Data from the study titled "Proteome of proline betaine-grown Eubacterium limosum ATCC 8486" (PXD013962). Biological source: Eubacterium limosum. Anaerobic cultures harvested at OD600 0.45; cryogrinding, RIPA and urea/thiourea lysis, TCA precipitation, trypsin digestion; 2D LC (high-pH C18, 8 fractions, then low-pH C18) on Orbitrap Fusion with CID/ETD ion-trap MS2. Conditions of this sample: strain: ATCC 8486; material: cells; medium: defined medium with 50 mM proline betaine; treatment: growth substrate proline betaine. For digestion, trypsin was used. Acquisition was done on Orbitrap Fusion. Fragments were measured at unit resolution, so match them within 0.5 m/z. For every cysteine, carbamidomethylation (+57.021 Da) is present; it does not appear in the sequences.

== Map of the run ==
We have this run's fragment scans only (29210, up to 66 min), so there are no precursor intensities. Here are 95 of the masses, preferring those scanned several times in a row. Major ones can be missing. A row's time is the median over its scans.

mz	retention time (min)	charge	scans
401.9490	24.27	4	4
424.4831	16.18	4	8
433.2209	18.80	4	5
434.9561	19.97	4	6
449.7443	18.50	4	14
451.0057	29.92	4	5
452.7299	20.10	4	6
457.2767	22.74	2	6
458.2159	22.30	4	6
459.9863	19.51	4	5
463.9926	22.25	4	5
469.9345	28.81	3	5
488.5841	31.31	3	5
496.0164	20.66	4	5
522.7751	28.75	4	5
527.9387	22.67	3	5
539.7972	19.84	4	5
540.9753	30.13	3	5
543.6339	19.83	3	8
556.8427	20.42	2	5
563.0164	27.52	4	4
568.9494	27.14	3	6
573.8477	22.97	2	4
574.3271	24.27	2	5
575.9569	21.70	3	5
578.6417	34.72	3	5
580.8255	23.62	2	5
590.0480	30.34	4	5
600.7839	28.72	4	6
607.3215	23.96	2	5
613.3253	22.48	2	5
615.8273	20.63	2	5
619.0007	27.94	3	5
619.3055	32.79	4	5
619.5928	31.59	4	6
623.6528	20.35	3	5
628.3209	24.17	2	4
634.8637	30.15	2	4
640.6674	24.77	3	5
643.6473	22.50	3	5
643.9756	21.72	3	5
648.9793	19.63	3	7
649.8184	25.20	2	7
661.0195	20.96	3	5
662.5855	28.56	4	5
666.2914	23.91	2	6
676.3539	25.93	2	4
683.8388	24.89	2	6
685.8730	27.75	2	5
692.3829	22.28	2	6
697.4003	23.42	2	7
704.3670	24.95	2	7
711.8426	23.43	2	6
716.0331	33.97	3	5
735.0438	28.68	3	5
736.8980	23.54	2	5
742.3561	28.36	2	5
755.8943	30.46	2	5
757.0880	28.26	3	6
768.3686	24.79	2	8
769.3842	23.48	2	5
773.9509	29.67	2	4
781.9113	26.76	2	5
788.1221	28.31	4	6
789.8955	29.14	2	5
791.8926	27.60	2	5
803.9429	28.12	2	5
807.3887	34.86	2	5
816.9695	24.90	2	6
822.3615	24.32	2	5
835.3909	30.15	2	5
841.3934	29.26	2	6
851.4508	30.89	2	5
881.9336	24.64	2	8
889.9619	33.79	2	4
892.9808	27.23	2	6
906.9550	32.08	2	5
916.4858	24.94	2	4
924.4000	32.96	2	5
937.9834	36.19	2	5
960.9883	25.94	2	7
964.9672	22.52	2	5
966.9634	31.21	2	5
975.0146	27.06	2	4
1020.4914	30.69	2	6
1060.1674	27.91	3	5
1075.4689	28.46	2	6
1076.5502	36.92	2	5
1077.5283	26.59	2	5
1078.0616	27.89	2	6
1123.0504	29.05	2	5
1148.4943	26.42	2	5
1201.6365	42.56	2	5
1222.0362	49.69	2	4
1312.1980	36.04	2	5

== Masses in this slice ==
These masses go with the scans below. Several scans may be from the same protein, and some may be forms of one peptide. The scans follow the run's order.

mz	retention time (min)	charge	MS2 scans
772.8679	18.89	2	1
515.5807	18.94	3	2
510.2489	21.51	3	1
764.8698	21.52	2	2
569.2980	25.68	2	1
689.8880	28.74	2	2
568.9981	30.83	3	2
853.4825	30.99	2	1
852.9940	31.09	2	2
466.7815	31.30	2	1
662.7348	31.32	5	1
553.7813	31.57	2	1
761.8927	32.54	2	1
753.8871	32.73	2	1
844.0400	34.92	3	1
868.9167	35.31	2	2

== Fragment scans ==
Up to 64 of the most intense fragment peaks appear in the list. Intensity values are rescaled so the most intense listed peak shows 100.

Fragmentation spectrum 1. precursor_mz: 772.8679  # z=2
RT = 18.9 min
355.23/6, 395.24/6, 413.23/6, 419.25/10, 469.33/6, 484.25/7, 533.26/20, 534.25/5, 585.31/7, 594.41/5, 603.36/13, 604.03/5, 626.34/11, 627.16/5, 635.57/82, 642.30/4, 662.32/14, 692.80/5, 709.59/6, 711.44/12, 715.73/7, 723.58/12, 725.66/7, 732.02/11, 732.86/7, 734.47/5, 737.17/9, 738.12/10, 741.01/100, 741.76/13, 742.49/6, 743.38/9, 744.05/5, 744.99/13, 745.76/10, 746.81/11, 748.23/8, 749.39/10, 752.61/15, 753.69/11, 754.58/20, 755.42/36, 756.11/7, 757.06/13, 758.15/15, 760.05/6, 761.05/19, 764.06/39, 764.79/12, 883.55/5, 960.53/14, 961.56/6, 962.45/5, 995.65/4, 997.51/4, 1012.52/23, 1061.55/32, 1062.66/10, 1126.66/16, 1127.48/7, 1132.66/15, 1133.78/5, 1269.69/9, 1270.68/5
Peptide: FQHATGQLENPM(+15.99)R, 0.99
Peak identities: 419.25 = y3 | 533.26 = y4 | 662.32 = y5 | 960.53 = y8 | 1061.55 = y9 | 1132.66 = y10 | 1269.69 = y11 | 635.57 = y11++ | 413.23 = b3 | 484.25 = b4 | 585.31 = b5 | 642.30 = b6 | 883.55 = b8 | 1012.52 = b9 | 1126.66 = b10 | 626.34 = y11-H2O++ | 395.24 = b3-H2O | 742.49 = a7 | 764.06 = prec-H2O++ | 534.25 = y4 13C | 961.56 = y8 13C | 1062.66 = y9 13C | 1127.48 = b10 13C | 1133.78 = y10 13C | 1270.68 = y11 13C

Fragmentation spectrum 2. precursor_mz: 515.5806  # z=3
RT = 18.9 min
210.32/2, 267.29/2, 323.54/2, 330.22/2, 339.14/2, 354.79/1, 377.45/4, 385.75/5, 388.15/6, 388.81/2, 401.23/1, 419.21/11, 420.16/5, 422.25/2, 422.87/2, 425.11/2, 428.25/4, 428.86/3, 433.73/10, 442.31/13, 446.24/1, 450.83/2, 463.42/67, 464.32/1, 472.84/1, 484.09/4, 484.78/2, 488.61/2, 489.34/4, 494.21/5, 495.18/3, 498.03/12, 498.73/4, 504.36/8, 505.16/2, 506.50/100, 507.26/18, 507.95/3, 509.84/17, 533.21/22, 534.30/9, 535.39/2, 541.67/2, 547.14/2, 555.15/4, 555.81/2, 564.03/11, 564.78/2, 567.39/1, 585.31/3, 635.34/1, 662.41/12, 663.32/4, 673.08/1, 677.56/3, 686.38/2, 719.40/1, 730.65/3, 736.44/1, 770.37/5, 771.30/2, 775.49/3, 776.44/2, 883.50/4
The same neutral mass as scan 1, at another charge and at about the same time. Recurring here: scan 1's b4, b5, b8, y3, y4 and y5.
Peptide: FQHATGQLENPM(+15.99)R, 0.99
Peak identities: 419.21 = y3 | 533.21 = y4 | 662.41 = y5 | 775.49 = y6 | 388.15 = y6++ | 484.09 = b4 | 585.31 = b5 | 770.37 = b7 | 385.75 = b7++ | 883.50 = b8 | 442.31 = b8++ | 506.50 = b9++ | 564.03 = b10++ | 498.03 = b9-H2O++ | 509.84 = prec-H2O+++ | 534.30 = y4 13C | 663.32 = y5 13C | 771.30 = b7 13C | 776.44 = y6 13C

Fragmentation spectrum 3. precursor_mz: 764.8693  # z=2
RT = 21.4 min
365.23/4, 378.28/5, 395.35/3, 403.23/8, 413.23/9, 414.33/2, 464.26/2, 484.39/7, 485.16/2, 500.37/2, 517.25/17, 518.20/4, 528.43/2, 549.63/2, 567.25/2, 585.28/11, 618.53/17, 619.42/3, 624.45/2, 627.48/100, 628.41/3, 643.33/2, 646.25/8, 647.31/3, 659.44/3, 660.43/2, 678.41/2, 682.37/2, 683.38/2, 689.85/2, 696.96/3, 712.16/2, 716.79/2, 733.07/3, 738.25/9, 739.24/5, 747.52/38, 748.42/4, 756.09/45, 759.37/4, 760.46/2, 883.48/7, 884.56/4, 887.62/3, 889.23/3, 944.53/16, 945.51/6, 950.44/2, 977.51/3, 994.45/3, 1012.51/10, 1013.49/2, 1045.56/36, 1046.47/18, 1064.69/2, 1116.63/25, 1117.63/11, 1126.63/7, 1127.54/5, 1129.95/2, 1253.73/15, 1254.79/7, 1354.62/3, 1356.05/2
Relative to scan 2, this peptide measures about 16.00 Da lighter. Shared peaks include that scan's b4, b5 and b8. Moved by the same mass: that scan's y3 to 403.23, y4 to 517.25, y5 to 646.25, y6 to 759.37.
Peptide: FQHATGQLENPMR, 0.99
Peak identities: 403.23 = y3 | 517.25 = y4 | 646.25 = y5 | 759.37 = y6 | 887.62 = y7 | 944.53 = y8 | 1045.56 = y9 | 1116.63 = y10 | 1253.73 = y11 | 627.48 = y11++ | 413.23 = b3 | 484.39 = b4 | 585.28 = b5 | 883.48 = b8 | 1012.51 = b9 | 1126.63 = b10 | 1354.62 = b12 | 618.53 = y11-H2O++ | 395.35 = b3-H2O | 567.25 = b5-H2O | 994.45 = b9-H2O | 756.09 = prec-H2O++ | 414.33 = b3 13C | 518.20 = y4 13C | 647.31 = y5 13C | 760.46 = y6 13C | 884.56 = b8 13C | 945.51 = y8 13C | 1013.49 = b9 13C | 1046.47 = y9 13C | 1117.63 = y10 13C | 1127.54 = b10 13C | 1254.79 = y11 13C

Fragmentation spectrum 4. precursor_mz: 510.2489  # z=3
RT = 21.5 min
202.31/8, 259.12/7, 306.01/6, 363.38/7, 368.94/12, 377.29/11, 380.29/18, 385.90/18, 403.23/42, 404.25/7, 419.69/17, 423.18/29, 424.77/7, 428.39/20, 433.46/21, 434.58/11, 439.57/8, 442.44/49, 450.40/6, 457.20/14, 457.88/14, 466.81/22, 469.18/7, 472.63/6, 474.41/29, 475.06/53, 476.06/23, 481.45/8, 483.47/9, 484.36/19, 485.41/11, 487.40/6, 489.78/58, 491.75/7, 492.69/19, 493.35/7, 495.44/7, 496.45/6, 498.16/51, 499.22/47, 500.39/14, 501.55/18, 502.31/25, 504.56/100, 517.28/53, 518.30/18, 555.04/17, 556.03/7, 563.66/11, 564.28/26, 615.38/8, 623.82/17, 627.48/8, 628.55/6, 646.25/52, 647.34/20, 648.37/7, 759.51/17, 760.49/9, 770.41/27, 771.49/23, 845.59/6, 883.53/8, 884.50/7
Same neutral mass as scan 3, at another charge and at about the same time. Shared peaks include scan 3's b4, b8, y3, y4, y5, y6 and y11++.
Peptide: FQHATGQLENPMR, 0.99
Peak identities: 403.23 = y3 | 202.31 = y3++ | 517.28 = y4 | 646.25 = y5 | 759.51 = y6 | 380.29 = y6++ | 627.48 = y11++ | 484.36 = b4 | 770.41 = b7 | 385.90 = b7++ | 883.53 = b8 | 442.44 = b8++ | 563.66 = b10++ | 433.46 = b8-H2O++ | 504.56 = prec-H2O+++ | 404.25 = y3 13C | 518.30 = y4 13C | 647.34 = y5 13C | 760.49 = y6 13C

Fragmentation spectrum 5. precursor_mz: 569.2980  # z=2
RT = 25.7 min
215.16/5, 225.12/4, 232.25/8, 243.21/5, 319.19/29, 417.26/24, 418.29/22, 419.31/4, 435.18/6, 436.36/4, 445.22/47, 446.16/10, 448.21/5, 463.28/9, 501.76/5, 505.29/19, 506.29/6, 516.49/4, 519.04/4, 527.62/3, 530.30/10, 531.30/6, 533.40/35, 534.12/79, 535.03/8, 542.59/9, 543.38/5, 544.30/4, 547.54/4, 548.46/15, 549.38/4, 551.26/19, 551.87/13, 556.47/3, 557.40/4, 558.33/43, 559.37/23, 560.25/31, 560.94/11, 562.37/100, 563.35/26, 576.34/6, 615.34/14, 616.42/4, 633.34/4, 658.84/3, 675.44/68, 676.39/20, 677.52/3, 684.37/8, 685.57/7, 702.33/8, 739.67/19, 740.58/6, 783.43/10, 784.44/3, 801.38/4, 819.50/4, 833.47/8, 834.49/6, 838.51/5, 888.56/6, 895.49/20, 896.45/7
Peptide: ELGYLGSVSGR, 0.99
Peak identities: 232.25 = y2 | 319.19 = y3 | 418.29 = y4 | 505.29 = y5 | 562.37 = y6 | 675.44 = y7 | 838.51 = y8 | 895.49 = y9 | 243.21 = b2 | 463.28 = b4 | 576.34 = b5 | 633.34 = b6 | 819.50 = b8 | 225.12 = b2-H2O | 445.22 = b4-H2O | 558.33 = b5-H2O | 615.34 = b6-H2O | 702.33 = b7-H2O | 801.38 = b8-H2O | 888.56 = b9-H2O | 435.18 = a4 | 560.25 = prec-H2O++ | 419.31 = y4 13C | 446.16 = b4-H2O 13C | 506.29 = y5 13C | 563.35 = y6 13C | 616.42 = b6-H2O 13C | 676.39 = y7 13C | 896.45 = y9 13C

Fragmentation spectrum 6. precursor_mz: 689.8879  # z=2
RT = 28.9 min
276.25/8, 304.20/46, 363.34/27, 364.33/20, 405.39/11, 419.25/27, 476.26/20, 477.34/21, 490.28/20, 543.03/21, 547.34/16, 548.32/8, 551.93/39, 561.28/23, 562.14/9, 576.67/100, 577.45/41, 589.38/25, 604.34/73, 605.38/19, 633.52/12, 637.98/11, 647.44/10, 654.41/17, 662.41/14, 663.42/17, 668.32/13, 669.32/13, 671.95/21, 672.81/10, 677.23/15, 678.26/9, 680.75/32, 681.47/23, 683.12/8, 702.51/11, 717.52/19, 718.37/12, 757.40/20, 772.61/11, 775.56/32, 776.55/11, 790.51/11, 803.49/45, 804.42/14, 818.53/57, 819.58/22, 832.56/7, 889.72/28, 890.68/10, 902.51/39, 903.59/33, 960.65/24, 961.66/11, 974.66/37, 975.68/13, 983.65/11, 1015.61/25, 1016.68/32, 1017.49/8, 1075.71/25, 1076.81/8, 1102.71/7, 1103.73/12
Peptide: LYQGVTLGALSTR, 0.99
Peak identities: 276.25 = y2 | 363.34 = y3 | 476.26 = y4 | 547.34 = y5 | 604.34 = y6 | 717.52 = y7 | 818.53 = y8 | 974.66 = y10 | 1102.71 = y11 | 551.93 = y11++ | 633.52 = y12++ | 405.39 = b3 | 561.28 = b5 | 662.41 = b6 | 775.56 = b7 | 832.56 = b8 | 1016.68 = b10 | 1103.73 = b11 | 1075.71 = a11 | 680.75 = prec-H2O++ | 562.14 = b5 13C | 605.38 = y6 13C | 776.55 = b7 13C | 819.58 = y8 13C | 975.68 = y10 13C | 1017.49 = b10 13C

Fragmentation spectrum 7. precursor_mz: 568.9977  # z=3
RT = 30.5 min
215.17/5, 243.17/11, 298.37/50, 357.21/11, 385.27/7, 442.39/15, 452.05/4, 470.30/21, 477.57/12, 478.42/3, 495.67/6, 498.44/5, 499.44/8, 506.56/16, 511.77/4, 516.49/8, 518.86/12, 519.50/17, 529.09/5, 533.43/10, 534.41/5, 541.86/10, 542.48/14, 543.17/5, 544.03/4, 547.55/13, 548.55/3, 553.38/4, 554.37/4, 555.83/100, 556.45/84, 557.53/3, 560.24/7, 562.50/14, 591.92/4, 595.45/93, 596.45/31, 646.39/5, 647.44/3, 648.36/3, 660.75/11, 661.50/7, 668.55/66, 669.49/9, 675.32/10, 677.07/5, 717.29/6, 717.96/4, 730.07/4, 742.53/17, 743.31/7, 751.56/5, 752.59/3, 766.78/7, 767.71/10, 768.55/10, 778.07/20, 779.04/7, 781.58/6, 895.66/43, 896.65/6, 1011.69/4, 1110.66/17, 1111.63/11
Peptide: VAHELYQLGVPIIPR, 0.99
Peak identities: 385.27 = y3 | 498.44 = y4 | 595.45 = y5 | 298.37 = y5++ | 751.56 = y7 | 767.71 = y13++ | 357.21 = b6++ | 477.57 = b8++ | 1011.69 = b9 | 506.56 = b9++ | 1110.66 = b10 | 555.83 = b10++ | 660.75 = b12++ | 596.45 = y5 13C | 752.59 = y7 13C | 1111.63 = b10 13C

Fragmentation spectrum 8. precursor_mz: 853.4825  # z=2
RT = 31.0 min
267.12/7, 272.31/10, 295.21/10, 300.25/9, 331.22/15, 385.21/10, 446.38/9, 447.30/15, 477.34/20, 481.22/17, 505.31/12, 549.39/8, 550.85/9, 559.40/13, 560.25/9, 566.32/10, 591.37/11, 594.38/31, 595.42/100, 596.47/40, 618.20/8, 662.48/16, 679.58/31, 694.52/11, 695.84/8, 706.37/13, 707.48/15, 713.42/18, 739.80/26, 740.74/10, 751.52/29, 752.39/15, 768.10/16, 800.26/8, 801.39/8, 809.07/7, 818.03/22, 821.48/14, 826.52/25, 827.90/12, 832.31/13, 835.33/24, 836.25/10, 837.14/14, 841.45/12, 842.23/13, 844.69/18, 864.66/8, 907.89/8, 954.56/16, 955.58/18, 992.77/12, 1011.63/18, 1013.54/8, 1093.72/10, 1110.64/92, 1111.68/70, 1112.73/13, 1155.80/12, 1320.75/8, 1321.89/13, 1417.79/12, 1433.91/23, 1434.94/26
Peptide: VAHELYQLGVPIIPR via the M+1 peak, 0.85
Peak identities: 272.31 = y2 | 385.21 = y3 | 595.42 = y5 | 694.52 = y6 | 751.52 = y7 | 864.66 = y8 | 992.77 = y9 | 1155.80 = y10 | 768.10 = y13++ | 713.42 = b6 | 841.45 = b7 | 954.56 = b8 | 1011.63 = b9 | 1110.64 = b10 | 1320.75 = b12 | 1433.91 = b13 | 1093.72 = b10-NH3 | 596.47 = y5 13C | 752.39 = y7 13C | 1111.68 = b10 13C | 1434.94 = b13 13C

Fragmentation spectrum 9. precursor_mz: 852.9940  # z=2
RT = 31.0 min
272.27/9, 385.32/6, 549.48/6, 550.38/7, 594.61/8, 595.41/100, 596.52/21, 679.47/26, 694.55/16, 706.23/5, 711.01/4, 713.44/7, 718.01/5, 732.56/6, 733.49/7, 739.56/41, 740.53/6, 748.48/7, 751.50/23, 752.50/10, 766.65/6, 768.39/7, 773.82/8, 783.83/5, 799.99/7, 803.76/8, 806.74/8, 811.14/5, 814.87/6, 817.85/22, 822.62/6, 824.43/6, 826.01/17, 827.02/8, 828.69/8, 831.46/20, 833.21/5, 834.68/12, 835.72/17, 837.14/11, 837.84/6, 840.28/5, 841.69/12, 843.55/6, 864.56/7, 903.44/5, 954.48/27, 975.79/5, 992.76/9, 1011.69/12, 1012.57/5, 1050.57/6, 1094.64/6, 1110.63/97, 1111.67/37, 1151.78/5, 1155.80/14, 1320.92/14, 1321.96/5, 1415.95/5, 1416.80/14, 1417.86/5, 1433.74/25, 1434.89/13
Same neutral mass as scan 7, in a different charge state. Recurring here: that scan's b9, b10, y3, y5 and y7.
Peptide: VAHELYQLGVPIIPR, 0.99
Peak identities: 272.27 = y2 | 385.32 = y3 | 595.41 = y5 | 694.55 = y6 | 751.50 = y7 | 864.56 = y8 | 992.76 = y9 | 1155.80 = y10 | 803.76 = y14++ | 550.38 = b5 | 713.44 = b6 | 841.69 = b7 | 954.48 = b8 | 1011.69 = b9 | 1110.63 = b10 | 1320.92 = b12 | 1433.74 = b13 | 975.79 = y9-NH3 | 824.43 = b7-NH3 | 1415.95 = b13-H2O | 1416.80 = b13-NH3 | 596.52 = y5 13C | 752.50 = y7 13C | 1012.57 = b9 13C | 1111.67 = b10 13C | 1321.96 = b12 13C | 1417.86 = b13-NH3 13C | 1434.89 = b13 13C

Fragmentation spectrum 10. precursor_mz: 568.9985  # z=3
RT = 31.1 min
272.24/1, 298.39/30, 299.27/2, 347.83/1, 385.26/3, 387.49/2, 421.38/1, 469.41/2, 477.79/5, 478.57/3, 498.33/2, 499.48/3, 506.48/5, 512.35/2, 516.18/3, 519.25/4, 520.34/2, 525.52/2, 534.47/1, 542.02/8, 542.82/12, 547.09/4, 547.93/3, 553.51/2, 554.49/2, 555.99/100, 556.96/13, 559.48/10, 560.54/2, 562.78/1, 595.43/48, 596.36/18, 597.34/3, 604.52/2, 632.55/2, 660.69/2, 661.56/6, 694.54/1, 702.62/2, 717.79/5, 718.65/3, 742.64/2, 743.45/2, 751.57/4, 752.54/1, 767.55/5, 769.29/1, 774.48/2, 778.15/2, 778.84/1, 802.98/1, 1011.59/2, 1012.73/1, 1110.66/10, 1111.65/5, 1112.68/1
Same neutral mass as scan 9, in a different charge state and at about the same time. The peaks in common include that scan's b9, b10, y3, y5 and y7.
Peptide: VAHELYQLGVPIIPR, 0.99
Peak identities: 385.26 = y3 | 498.33 = y4 | 595.43 = y5 | 298.39 = y5++ | 751.57 = y7 | 477.79 = b8++ | 1011.59 = b9 | 1110.66 = b10 | 555.99 = b10++ | 717.79 = b13++ | 596.36 = y5 13C | 752.54 = y7 13C | 1012.73 = b9 13C | 1111.65 = b10 13C

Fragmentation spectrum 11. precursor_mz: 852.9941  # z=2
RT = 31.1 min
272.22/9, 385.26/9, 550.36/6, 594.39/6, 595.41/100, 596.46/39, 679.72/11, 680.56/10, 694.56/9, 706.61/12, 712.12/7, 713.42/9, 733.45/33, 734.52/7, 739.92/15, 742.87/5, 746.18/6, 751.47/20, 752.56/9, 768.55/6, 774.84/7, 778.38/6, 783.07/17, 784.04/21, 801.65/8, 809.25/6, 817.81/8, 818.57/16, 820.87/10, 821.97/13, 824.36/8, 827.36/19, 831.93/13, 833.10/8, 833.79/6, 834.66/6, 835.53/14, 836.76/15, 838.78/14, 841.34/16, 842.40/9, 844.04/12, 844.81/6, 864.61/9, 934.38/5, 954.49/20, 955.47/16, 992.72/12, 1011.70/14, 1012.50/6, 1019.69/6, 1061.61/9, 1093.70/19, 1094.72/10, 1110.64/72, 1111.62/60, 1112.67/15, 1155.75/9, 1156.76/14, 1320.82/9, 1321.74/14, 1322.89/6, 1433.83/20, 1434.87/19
Same neutral mass as scan 10, at another charge and at about the same time. Recurring here: that scan's b10, y3, y5 and y7.
Peptide: VAHELYQLGVPIIPR, 0.99
Peak identities: 272.22 = y2 | 385.26 = y3 | 595.41 = y5 | 694.56 = y6 | 751.47 = y7 | 864.61 = y8 | 992.72 = y9 | 1155.75 = y10 | 550.36 = b5 | 713.42 = b6 | 841.34 = b7 | 954.49 = b8 | 1110.64 = b10 | 1320.82 = b12 | 1433.83 = b13 | 824.36 = b7-NH3 | 844.04 = prec-H2O++ | 596.46 = y5 13C | 752.56 = y7 13C | 842.40 = b7 13C | 1111.62 = b10 13C | 1434.87 = b13 13C

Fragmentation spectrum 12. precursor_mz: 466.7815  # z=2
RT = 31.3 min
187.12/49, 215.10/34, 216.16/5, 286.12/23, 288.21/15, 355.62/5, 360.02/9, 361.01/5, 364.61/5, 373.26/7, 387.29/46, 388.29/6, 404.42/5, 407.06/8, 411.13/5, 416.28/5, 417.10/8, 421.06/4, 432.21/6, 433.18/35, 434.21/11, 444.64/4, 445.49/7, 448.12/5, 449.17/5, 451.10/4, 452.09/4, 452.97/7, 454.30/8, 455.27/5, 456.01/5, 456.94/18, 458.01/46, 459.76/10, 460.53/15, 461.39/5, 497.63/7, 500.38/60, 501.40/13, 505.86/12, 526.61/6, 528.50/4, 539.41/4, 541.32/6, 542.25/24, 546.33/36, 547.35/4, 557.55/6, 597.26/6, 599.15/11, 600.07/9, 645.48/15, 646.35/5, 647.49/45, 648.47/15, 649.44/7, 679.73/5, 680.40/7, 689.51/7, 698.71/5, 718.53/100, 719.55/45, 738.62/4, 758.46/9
Peptide: DVAFIVIR, 0.99
Peak identities: 288.21 = y2 | 387.29 = y3 | 500.38 = y4 | 647.49 = y5 | 718.53 = y6 | 360.02 = y6++ | 215.10 = b2 | 286.12 = b3 | 433.18 = b4 | 546.33 = b5 | 645.48 = b6 | 758.46 = b7 | 187.12 = a2 | 458.01 = prec-H2O++ | 388.29 = y3 13C | 434.21 = b4 13C | 501.40 = y4 13C | 547.35 = b5 13C | 646.35 = b6 13C | 648.47 = y5 13C | 719.55 = y6 13C

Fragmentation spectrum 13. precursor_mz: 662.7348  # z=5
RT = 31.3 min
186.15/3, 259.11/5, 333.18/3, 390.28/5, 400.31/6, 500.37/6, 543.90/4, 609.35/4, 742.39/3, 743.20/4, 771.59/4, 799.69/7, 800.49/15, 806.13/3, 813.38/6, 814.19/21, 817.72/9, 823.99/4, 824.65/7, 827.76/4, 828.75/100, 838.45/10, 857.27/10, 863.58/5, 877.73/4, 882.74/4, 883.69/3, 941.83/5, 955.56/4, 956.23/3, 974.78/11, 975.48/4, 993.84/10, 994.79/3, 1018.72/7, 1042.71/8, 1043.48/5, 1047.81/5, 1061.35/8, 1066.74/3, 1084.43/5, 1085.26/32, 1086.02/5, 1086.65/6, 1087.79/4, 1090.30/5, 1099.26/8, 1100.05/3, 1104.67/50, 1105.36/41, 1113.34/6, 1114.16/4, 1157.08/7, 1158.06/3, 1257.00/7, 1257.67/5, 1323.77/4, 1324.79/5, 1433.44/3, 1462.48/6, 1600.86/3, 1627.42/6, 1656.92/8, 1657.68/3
Peptide: none found

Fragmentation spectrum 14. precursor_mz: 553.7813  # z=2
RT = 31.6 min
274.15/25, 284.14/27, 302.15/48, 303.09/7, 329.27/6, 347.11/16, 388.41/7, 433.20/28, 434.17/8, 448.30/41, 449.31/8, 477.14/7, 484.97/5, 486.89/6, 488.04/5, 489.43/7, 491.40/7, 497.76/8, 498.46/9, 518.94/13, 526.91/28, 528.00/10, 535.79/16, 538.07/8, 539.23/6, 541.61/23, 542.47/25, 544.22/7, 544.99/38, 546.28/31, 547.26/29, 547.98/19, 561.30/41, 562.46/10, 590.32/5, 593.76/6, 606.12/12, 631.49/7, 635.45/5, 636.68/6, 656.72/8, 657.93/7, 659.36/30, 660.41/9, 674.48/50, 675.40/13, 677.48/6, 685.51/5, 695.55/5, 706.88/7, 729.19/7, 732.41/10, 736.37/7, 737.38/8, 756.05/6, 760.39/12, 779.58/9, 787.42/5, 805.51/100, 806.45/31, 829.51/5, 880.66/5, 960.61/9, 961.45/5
Peptide: DWMLITAEK, 0.99
Peak identities: 347.11 = y3 | 448.30 = y4 | 561.30 = y5 | 674.48 = y6 | 805.51 = y7 | 302.15 = b2 | 433.20 = b3 | 546.28 = b4 | 659.36 = b5 | 760.39 = b6 | 960.61 = b8 | 787.42 = y7-H2O | 284.14 = b2-H2O | 274.15 = a2 | 732.41 = a6 | 544.99 = prec-H2O++ | 434.17 = b3 13C | 449.31 = y4 13C | 562.46 = y5 13C | 660.41 = b5 13C | 675.40 = y6 13C | 806.45 = y7 13C | 961.45 = b8 13C

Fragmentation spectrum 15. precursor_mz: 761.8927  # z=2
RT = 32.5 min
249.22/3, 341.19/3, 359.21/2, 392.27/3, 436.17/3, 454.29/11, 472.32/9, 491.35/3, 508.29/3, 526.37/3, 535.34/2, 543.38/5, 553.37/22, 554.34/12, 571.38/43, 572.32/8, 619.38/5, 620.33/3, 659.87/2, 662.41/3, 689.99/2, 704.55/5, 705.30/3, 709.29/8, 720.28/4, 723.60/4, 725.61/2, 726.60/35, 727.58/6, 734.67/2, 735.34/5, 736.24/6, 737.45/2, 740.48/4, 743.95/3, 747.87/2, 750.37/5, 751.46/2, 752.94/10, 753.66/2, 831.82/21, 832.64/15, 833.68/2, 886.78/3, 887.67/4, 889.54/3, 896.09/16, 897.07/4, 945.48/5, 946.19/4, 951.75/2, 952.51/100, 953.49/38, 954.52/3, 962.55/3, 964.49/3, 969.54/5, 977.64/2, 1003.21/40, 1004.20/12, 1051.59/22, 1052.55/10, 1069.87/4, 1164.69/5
Peptide: SGLTLVPDDAPYFK, 0.90
Peak identities: 554.34 = y4 | 740.48 = y6 | 952.51 = y8 | 1051.59 = y9 | 526.37 = y9++ | 1164.69 = y10 | 689.99 = y12++ | 359.21 = b4 | 472.32 = b5 | 571.38 = b6 | 969.54 = b10 | 341.19 = b4-H2O | 454.29 = b5-H2O | 553.37 = b6-H2O | 543.38 = a6 | 752.94 = prec-H2O++ | 572.32 = b6 13C | 953.49 = y8 13C | 1052.55 = y9 13C

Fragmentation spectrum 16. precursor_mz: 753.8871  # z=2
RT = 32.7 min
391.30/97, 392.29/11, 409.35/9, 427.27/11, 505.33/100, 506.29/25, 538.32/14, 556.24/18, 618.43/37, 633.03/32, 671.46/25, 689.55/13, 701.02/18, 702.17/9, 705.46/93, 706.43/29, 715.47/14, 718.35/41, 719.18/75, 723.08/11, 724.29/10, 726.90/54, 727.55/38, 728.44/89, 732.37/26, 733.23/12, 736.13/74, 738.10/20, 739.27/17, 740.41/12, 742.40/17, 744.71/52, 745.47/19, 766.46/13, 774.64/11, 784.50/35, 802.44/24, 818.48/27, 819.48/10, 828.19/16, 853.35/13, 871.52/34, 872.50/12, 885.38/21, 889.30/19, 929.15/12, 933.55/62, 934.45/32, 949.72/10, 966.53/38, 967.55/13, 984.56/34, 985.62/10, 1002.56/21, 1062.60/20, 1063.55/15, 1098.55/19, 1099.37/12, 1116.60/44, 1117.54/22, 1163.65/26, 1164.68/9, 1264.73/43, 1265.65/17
Peptide: EITTEDLSLNPFK, 0.99
Peak identities: 391.30 = y3 | 505.33 = y4 | 618.43 = y5 | 705.46 = y6 | 818.48 = y7 | 933.55 = y8 | 1062.60 = y9 | 1163.65 = y10 | 1264.73 = y11 | 633.03 = y11++ | 802.44 = b7 | 1002.56 = b9 | 1116.60 = b10 | 427.27 = b4-H2O | 556.24 = b5-H2O | 984.56 = b9-H2O | 1098.55 = b10-H2O | 744.71 = prec-H2O++ | 392.29 = y3 13C | 506.29 = y4 13C | 706.43 = y6 13C | 819.48 = y7 13C | 934.45 = y8 13C | 985.62 = b9-H2O 13C | 1063.55 = y9 13C | 1099.37 = b10-H2O 13C | 1117.54 = b10 13C | 1164.68 = y10 13C | 1265.65 = y11 13C

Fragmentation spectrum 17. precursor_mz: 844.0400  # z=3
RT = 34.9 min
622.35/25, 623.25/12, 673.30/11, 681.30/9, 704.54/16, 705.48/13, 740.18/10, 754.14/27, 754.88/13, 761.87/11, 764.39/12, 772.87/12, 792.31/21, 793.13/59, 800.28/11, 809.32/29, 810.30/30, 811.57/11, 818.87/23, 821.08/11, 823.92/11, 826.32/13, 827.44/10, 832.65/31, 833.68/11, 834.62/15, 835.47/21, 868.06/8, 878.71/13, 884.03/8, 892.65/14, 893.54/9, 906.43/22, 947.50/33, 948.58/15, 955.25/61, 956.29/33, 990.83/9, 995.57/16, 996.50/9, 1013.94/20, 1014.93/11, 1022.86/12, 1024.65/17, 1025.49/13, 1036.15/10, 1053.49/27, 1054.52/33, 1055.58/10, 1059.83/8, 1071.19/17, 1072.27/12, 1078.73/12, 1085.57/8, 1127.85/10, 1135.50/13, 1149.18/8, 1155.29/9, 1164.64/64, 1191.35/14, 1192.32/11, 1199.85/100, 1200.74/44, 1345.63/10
Peptide: NPELQVEGGEPQEVEENFDWAN, 0.60
Peak identities: 681.30 = b6 | 810.30 = b7 | 1053.49 = b10 | 704.54 = b13++ | 754.14 = b14++ | 1071.19 = b19++ | 1199.85 = b21++ | 906.43 = b9-H2O

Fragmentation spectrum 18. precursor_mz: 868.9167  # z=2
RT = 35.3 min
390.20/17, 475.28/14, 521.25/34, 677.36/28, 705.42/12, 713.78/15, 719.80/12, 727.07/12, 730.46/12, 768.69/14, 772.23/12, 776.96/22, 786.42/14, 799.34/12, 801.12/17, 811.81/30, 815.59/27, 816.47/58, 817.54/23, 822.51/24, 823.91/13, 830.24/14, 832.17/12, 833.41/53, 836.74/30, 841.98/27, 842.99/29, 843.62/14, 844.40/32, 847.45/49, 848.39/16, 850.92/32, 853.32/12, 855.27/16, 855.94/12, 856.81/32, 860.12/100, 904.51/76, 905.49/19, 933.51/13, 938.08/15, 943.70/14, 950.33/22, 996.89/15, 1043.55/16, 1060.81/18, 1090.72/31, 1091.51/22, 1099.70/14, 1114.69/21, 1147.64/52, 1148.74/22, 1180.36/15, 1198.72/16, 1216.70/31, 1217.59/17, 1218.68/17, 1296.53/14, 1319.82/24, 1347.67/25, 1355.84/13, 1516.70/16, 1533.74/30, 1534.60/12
Peptide: ANTMTAGWGGLGVMWGK, 0.99
Peak identities: 521.25 = y4 | 677.36 = y6 | 847.45 = y8 | 904.51 = y9 | 1090.72 = y10 | 1147.64 = y11 | 1218.68 = y12 | 1319.82 = y13 | 833.41 = b8 | 1216.70 = b13 | 1347.67 = b14 | 1533.74 = b15 | 1043.55 = b11-NH3 | 1516.70 = b15-NH3 | 390.20 = y3 or a4 | 860.12 = prec-H2O++ | 848.39 = y8 13C | 905.49 = y9 13C | 1148.74 = y11 13C | 1217.59 = b13 13C | 1534.60 = b15 13C

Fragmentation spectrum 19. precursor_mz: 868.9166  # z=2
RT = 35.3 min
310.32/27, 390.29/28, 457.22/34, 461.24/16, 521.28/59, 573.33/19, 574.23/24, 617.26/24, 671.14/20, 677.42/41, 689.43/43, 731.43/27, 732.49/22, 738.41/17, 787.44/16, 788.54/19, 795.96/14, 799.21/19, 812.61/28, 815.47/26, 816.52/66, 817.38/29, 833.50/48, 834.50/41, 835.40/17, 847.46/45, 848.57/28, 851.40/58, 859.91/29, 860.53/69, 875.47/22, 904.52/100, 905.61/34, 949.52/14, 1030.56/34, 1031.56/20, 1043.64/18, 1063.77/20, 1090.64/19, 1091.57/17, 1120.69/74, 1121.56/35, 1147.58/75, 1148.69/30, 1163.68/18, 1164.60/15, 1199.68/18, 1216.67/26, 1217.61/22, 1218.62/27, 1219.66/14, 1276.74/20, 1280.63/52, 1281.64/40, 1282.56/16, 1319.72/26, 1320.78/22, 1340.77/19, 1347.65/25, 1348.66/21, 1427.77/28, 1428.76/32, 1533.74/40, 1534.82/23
Same precursor as scan 18 and at about the same time. The peaks in common include that scan's y4, y6, y8, y9, y10, y11, y12 and y13.
Peptide: ANTMTAGWGGLGVMWGK, 0.99
Peak identities: 390.29 = y3 | 521.28 = y4 | 677.42 = y6 | 847.46 = y8 | 904.52 = y9 | 1090.64 = y10 | 1147.58 = y11 | 1218.62 = y12 | 1319.72 = y13 | 1216.67 = b13 | 1347.65 = b14 | 1533.74 = b15 | 573.33 = b6-NH3 | 815.47 = b8-H2O | 1199.68 = b13-NH3 | 833.50 = b8 or y16++ | 859.91 = prec-H2O++ | 848.57 = y8 13C | 905.61 = y9 13C | 1148.69 = y11 13C | 1217.61 = b13 13C | 1219.66 = y12 13C | 1320.78 = y13 13C | 1348.66 = b14 13C | 1534.82 = b15 13C

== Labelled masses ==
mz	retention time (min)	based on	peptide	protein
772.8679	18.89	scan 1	FQHATGQLENPM(+15.99)R	rpmC
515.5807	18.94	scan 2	FQHATGQLENPM(+15.99)R	rpmC
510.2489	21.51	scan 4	FQHATGQLENPMR	rpmC
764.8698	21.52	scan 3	FQHATGQLENPMR	rpmC
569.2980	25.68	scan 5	ELGYLGSVSGR	Flavin reductase family protein (A0ABT5UIG8)
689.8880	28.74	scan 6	LYQGVTLGALSTR	Serine acetyltransferase (A0AAC9QXW5)
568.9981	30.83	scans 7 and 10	VAHELYQLGVPIIPR	Serine acetyltransferase (A0AAC9QXW5)
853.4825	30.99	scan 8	VAHELYQLGVPIIPR via the M+1 peak	Serine acetyltransferase (A0AAC9QXW5)
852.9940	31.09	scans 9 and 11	VAHELYQLGVPIIPR	Serine acetyltransferase (A0AAC9QXW5)
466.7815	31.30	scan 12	DVAFIVIR	Flavin reductase family protein (A0ABT5UIG8)
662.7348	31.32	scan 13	unknown	-
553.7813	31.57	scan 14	DWMLITAEK	Flavin reductase family protein (A0ABT5UIG8)
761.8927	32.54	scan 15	SGLTLVPDDAPYFK	Flavin reductase family protein (A0ABT5UIG8)
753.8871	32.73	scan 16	EITTEDLSLNPFK	Flavin reductase family protein (A0ABT5UIG8)
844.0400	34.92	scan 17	NPELQVEGGEPQEVEENFDWAN (uncertain)	Serine acetyltransferase (A0AAC9QXW5), if the peptide is right
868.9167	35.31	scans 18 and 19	ANTMTAGWGGLGVMWGK	Flavin reductase family protein (A0ABT5UIG8)

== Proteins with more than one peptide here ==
- Scans 5, 12, 14, 15, 16, 18 and 19: 6 peptides of Flavin reductase family protein (PTZ04_00265, A0ABT5UIG8). These scans cover residues 6-18, 23-31, 35-59, 86-96 and 104-117 of its 170 residues.
- Scans 6, 7, 8, 9, 10 and 11: 2 peptides of Serine acetyltransferase (B2M23_19500, A0AAC9QXW5). These scans cover residues 161-175 and 221-233 of its 313 residues. Scan 17 may belong here too.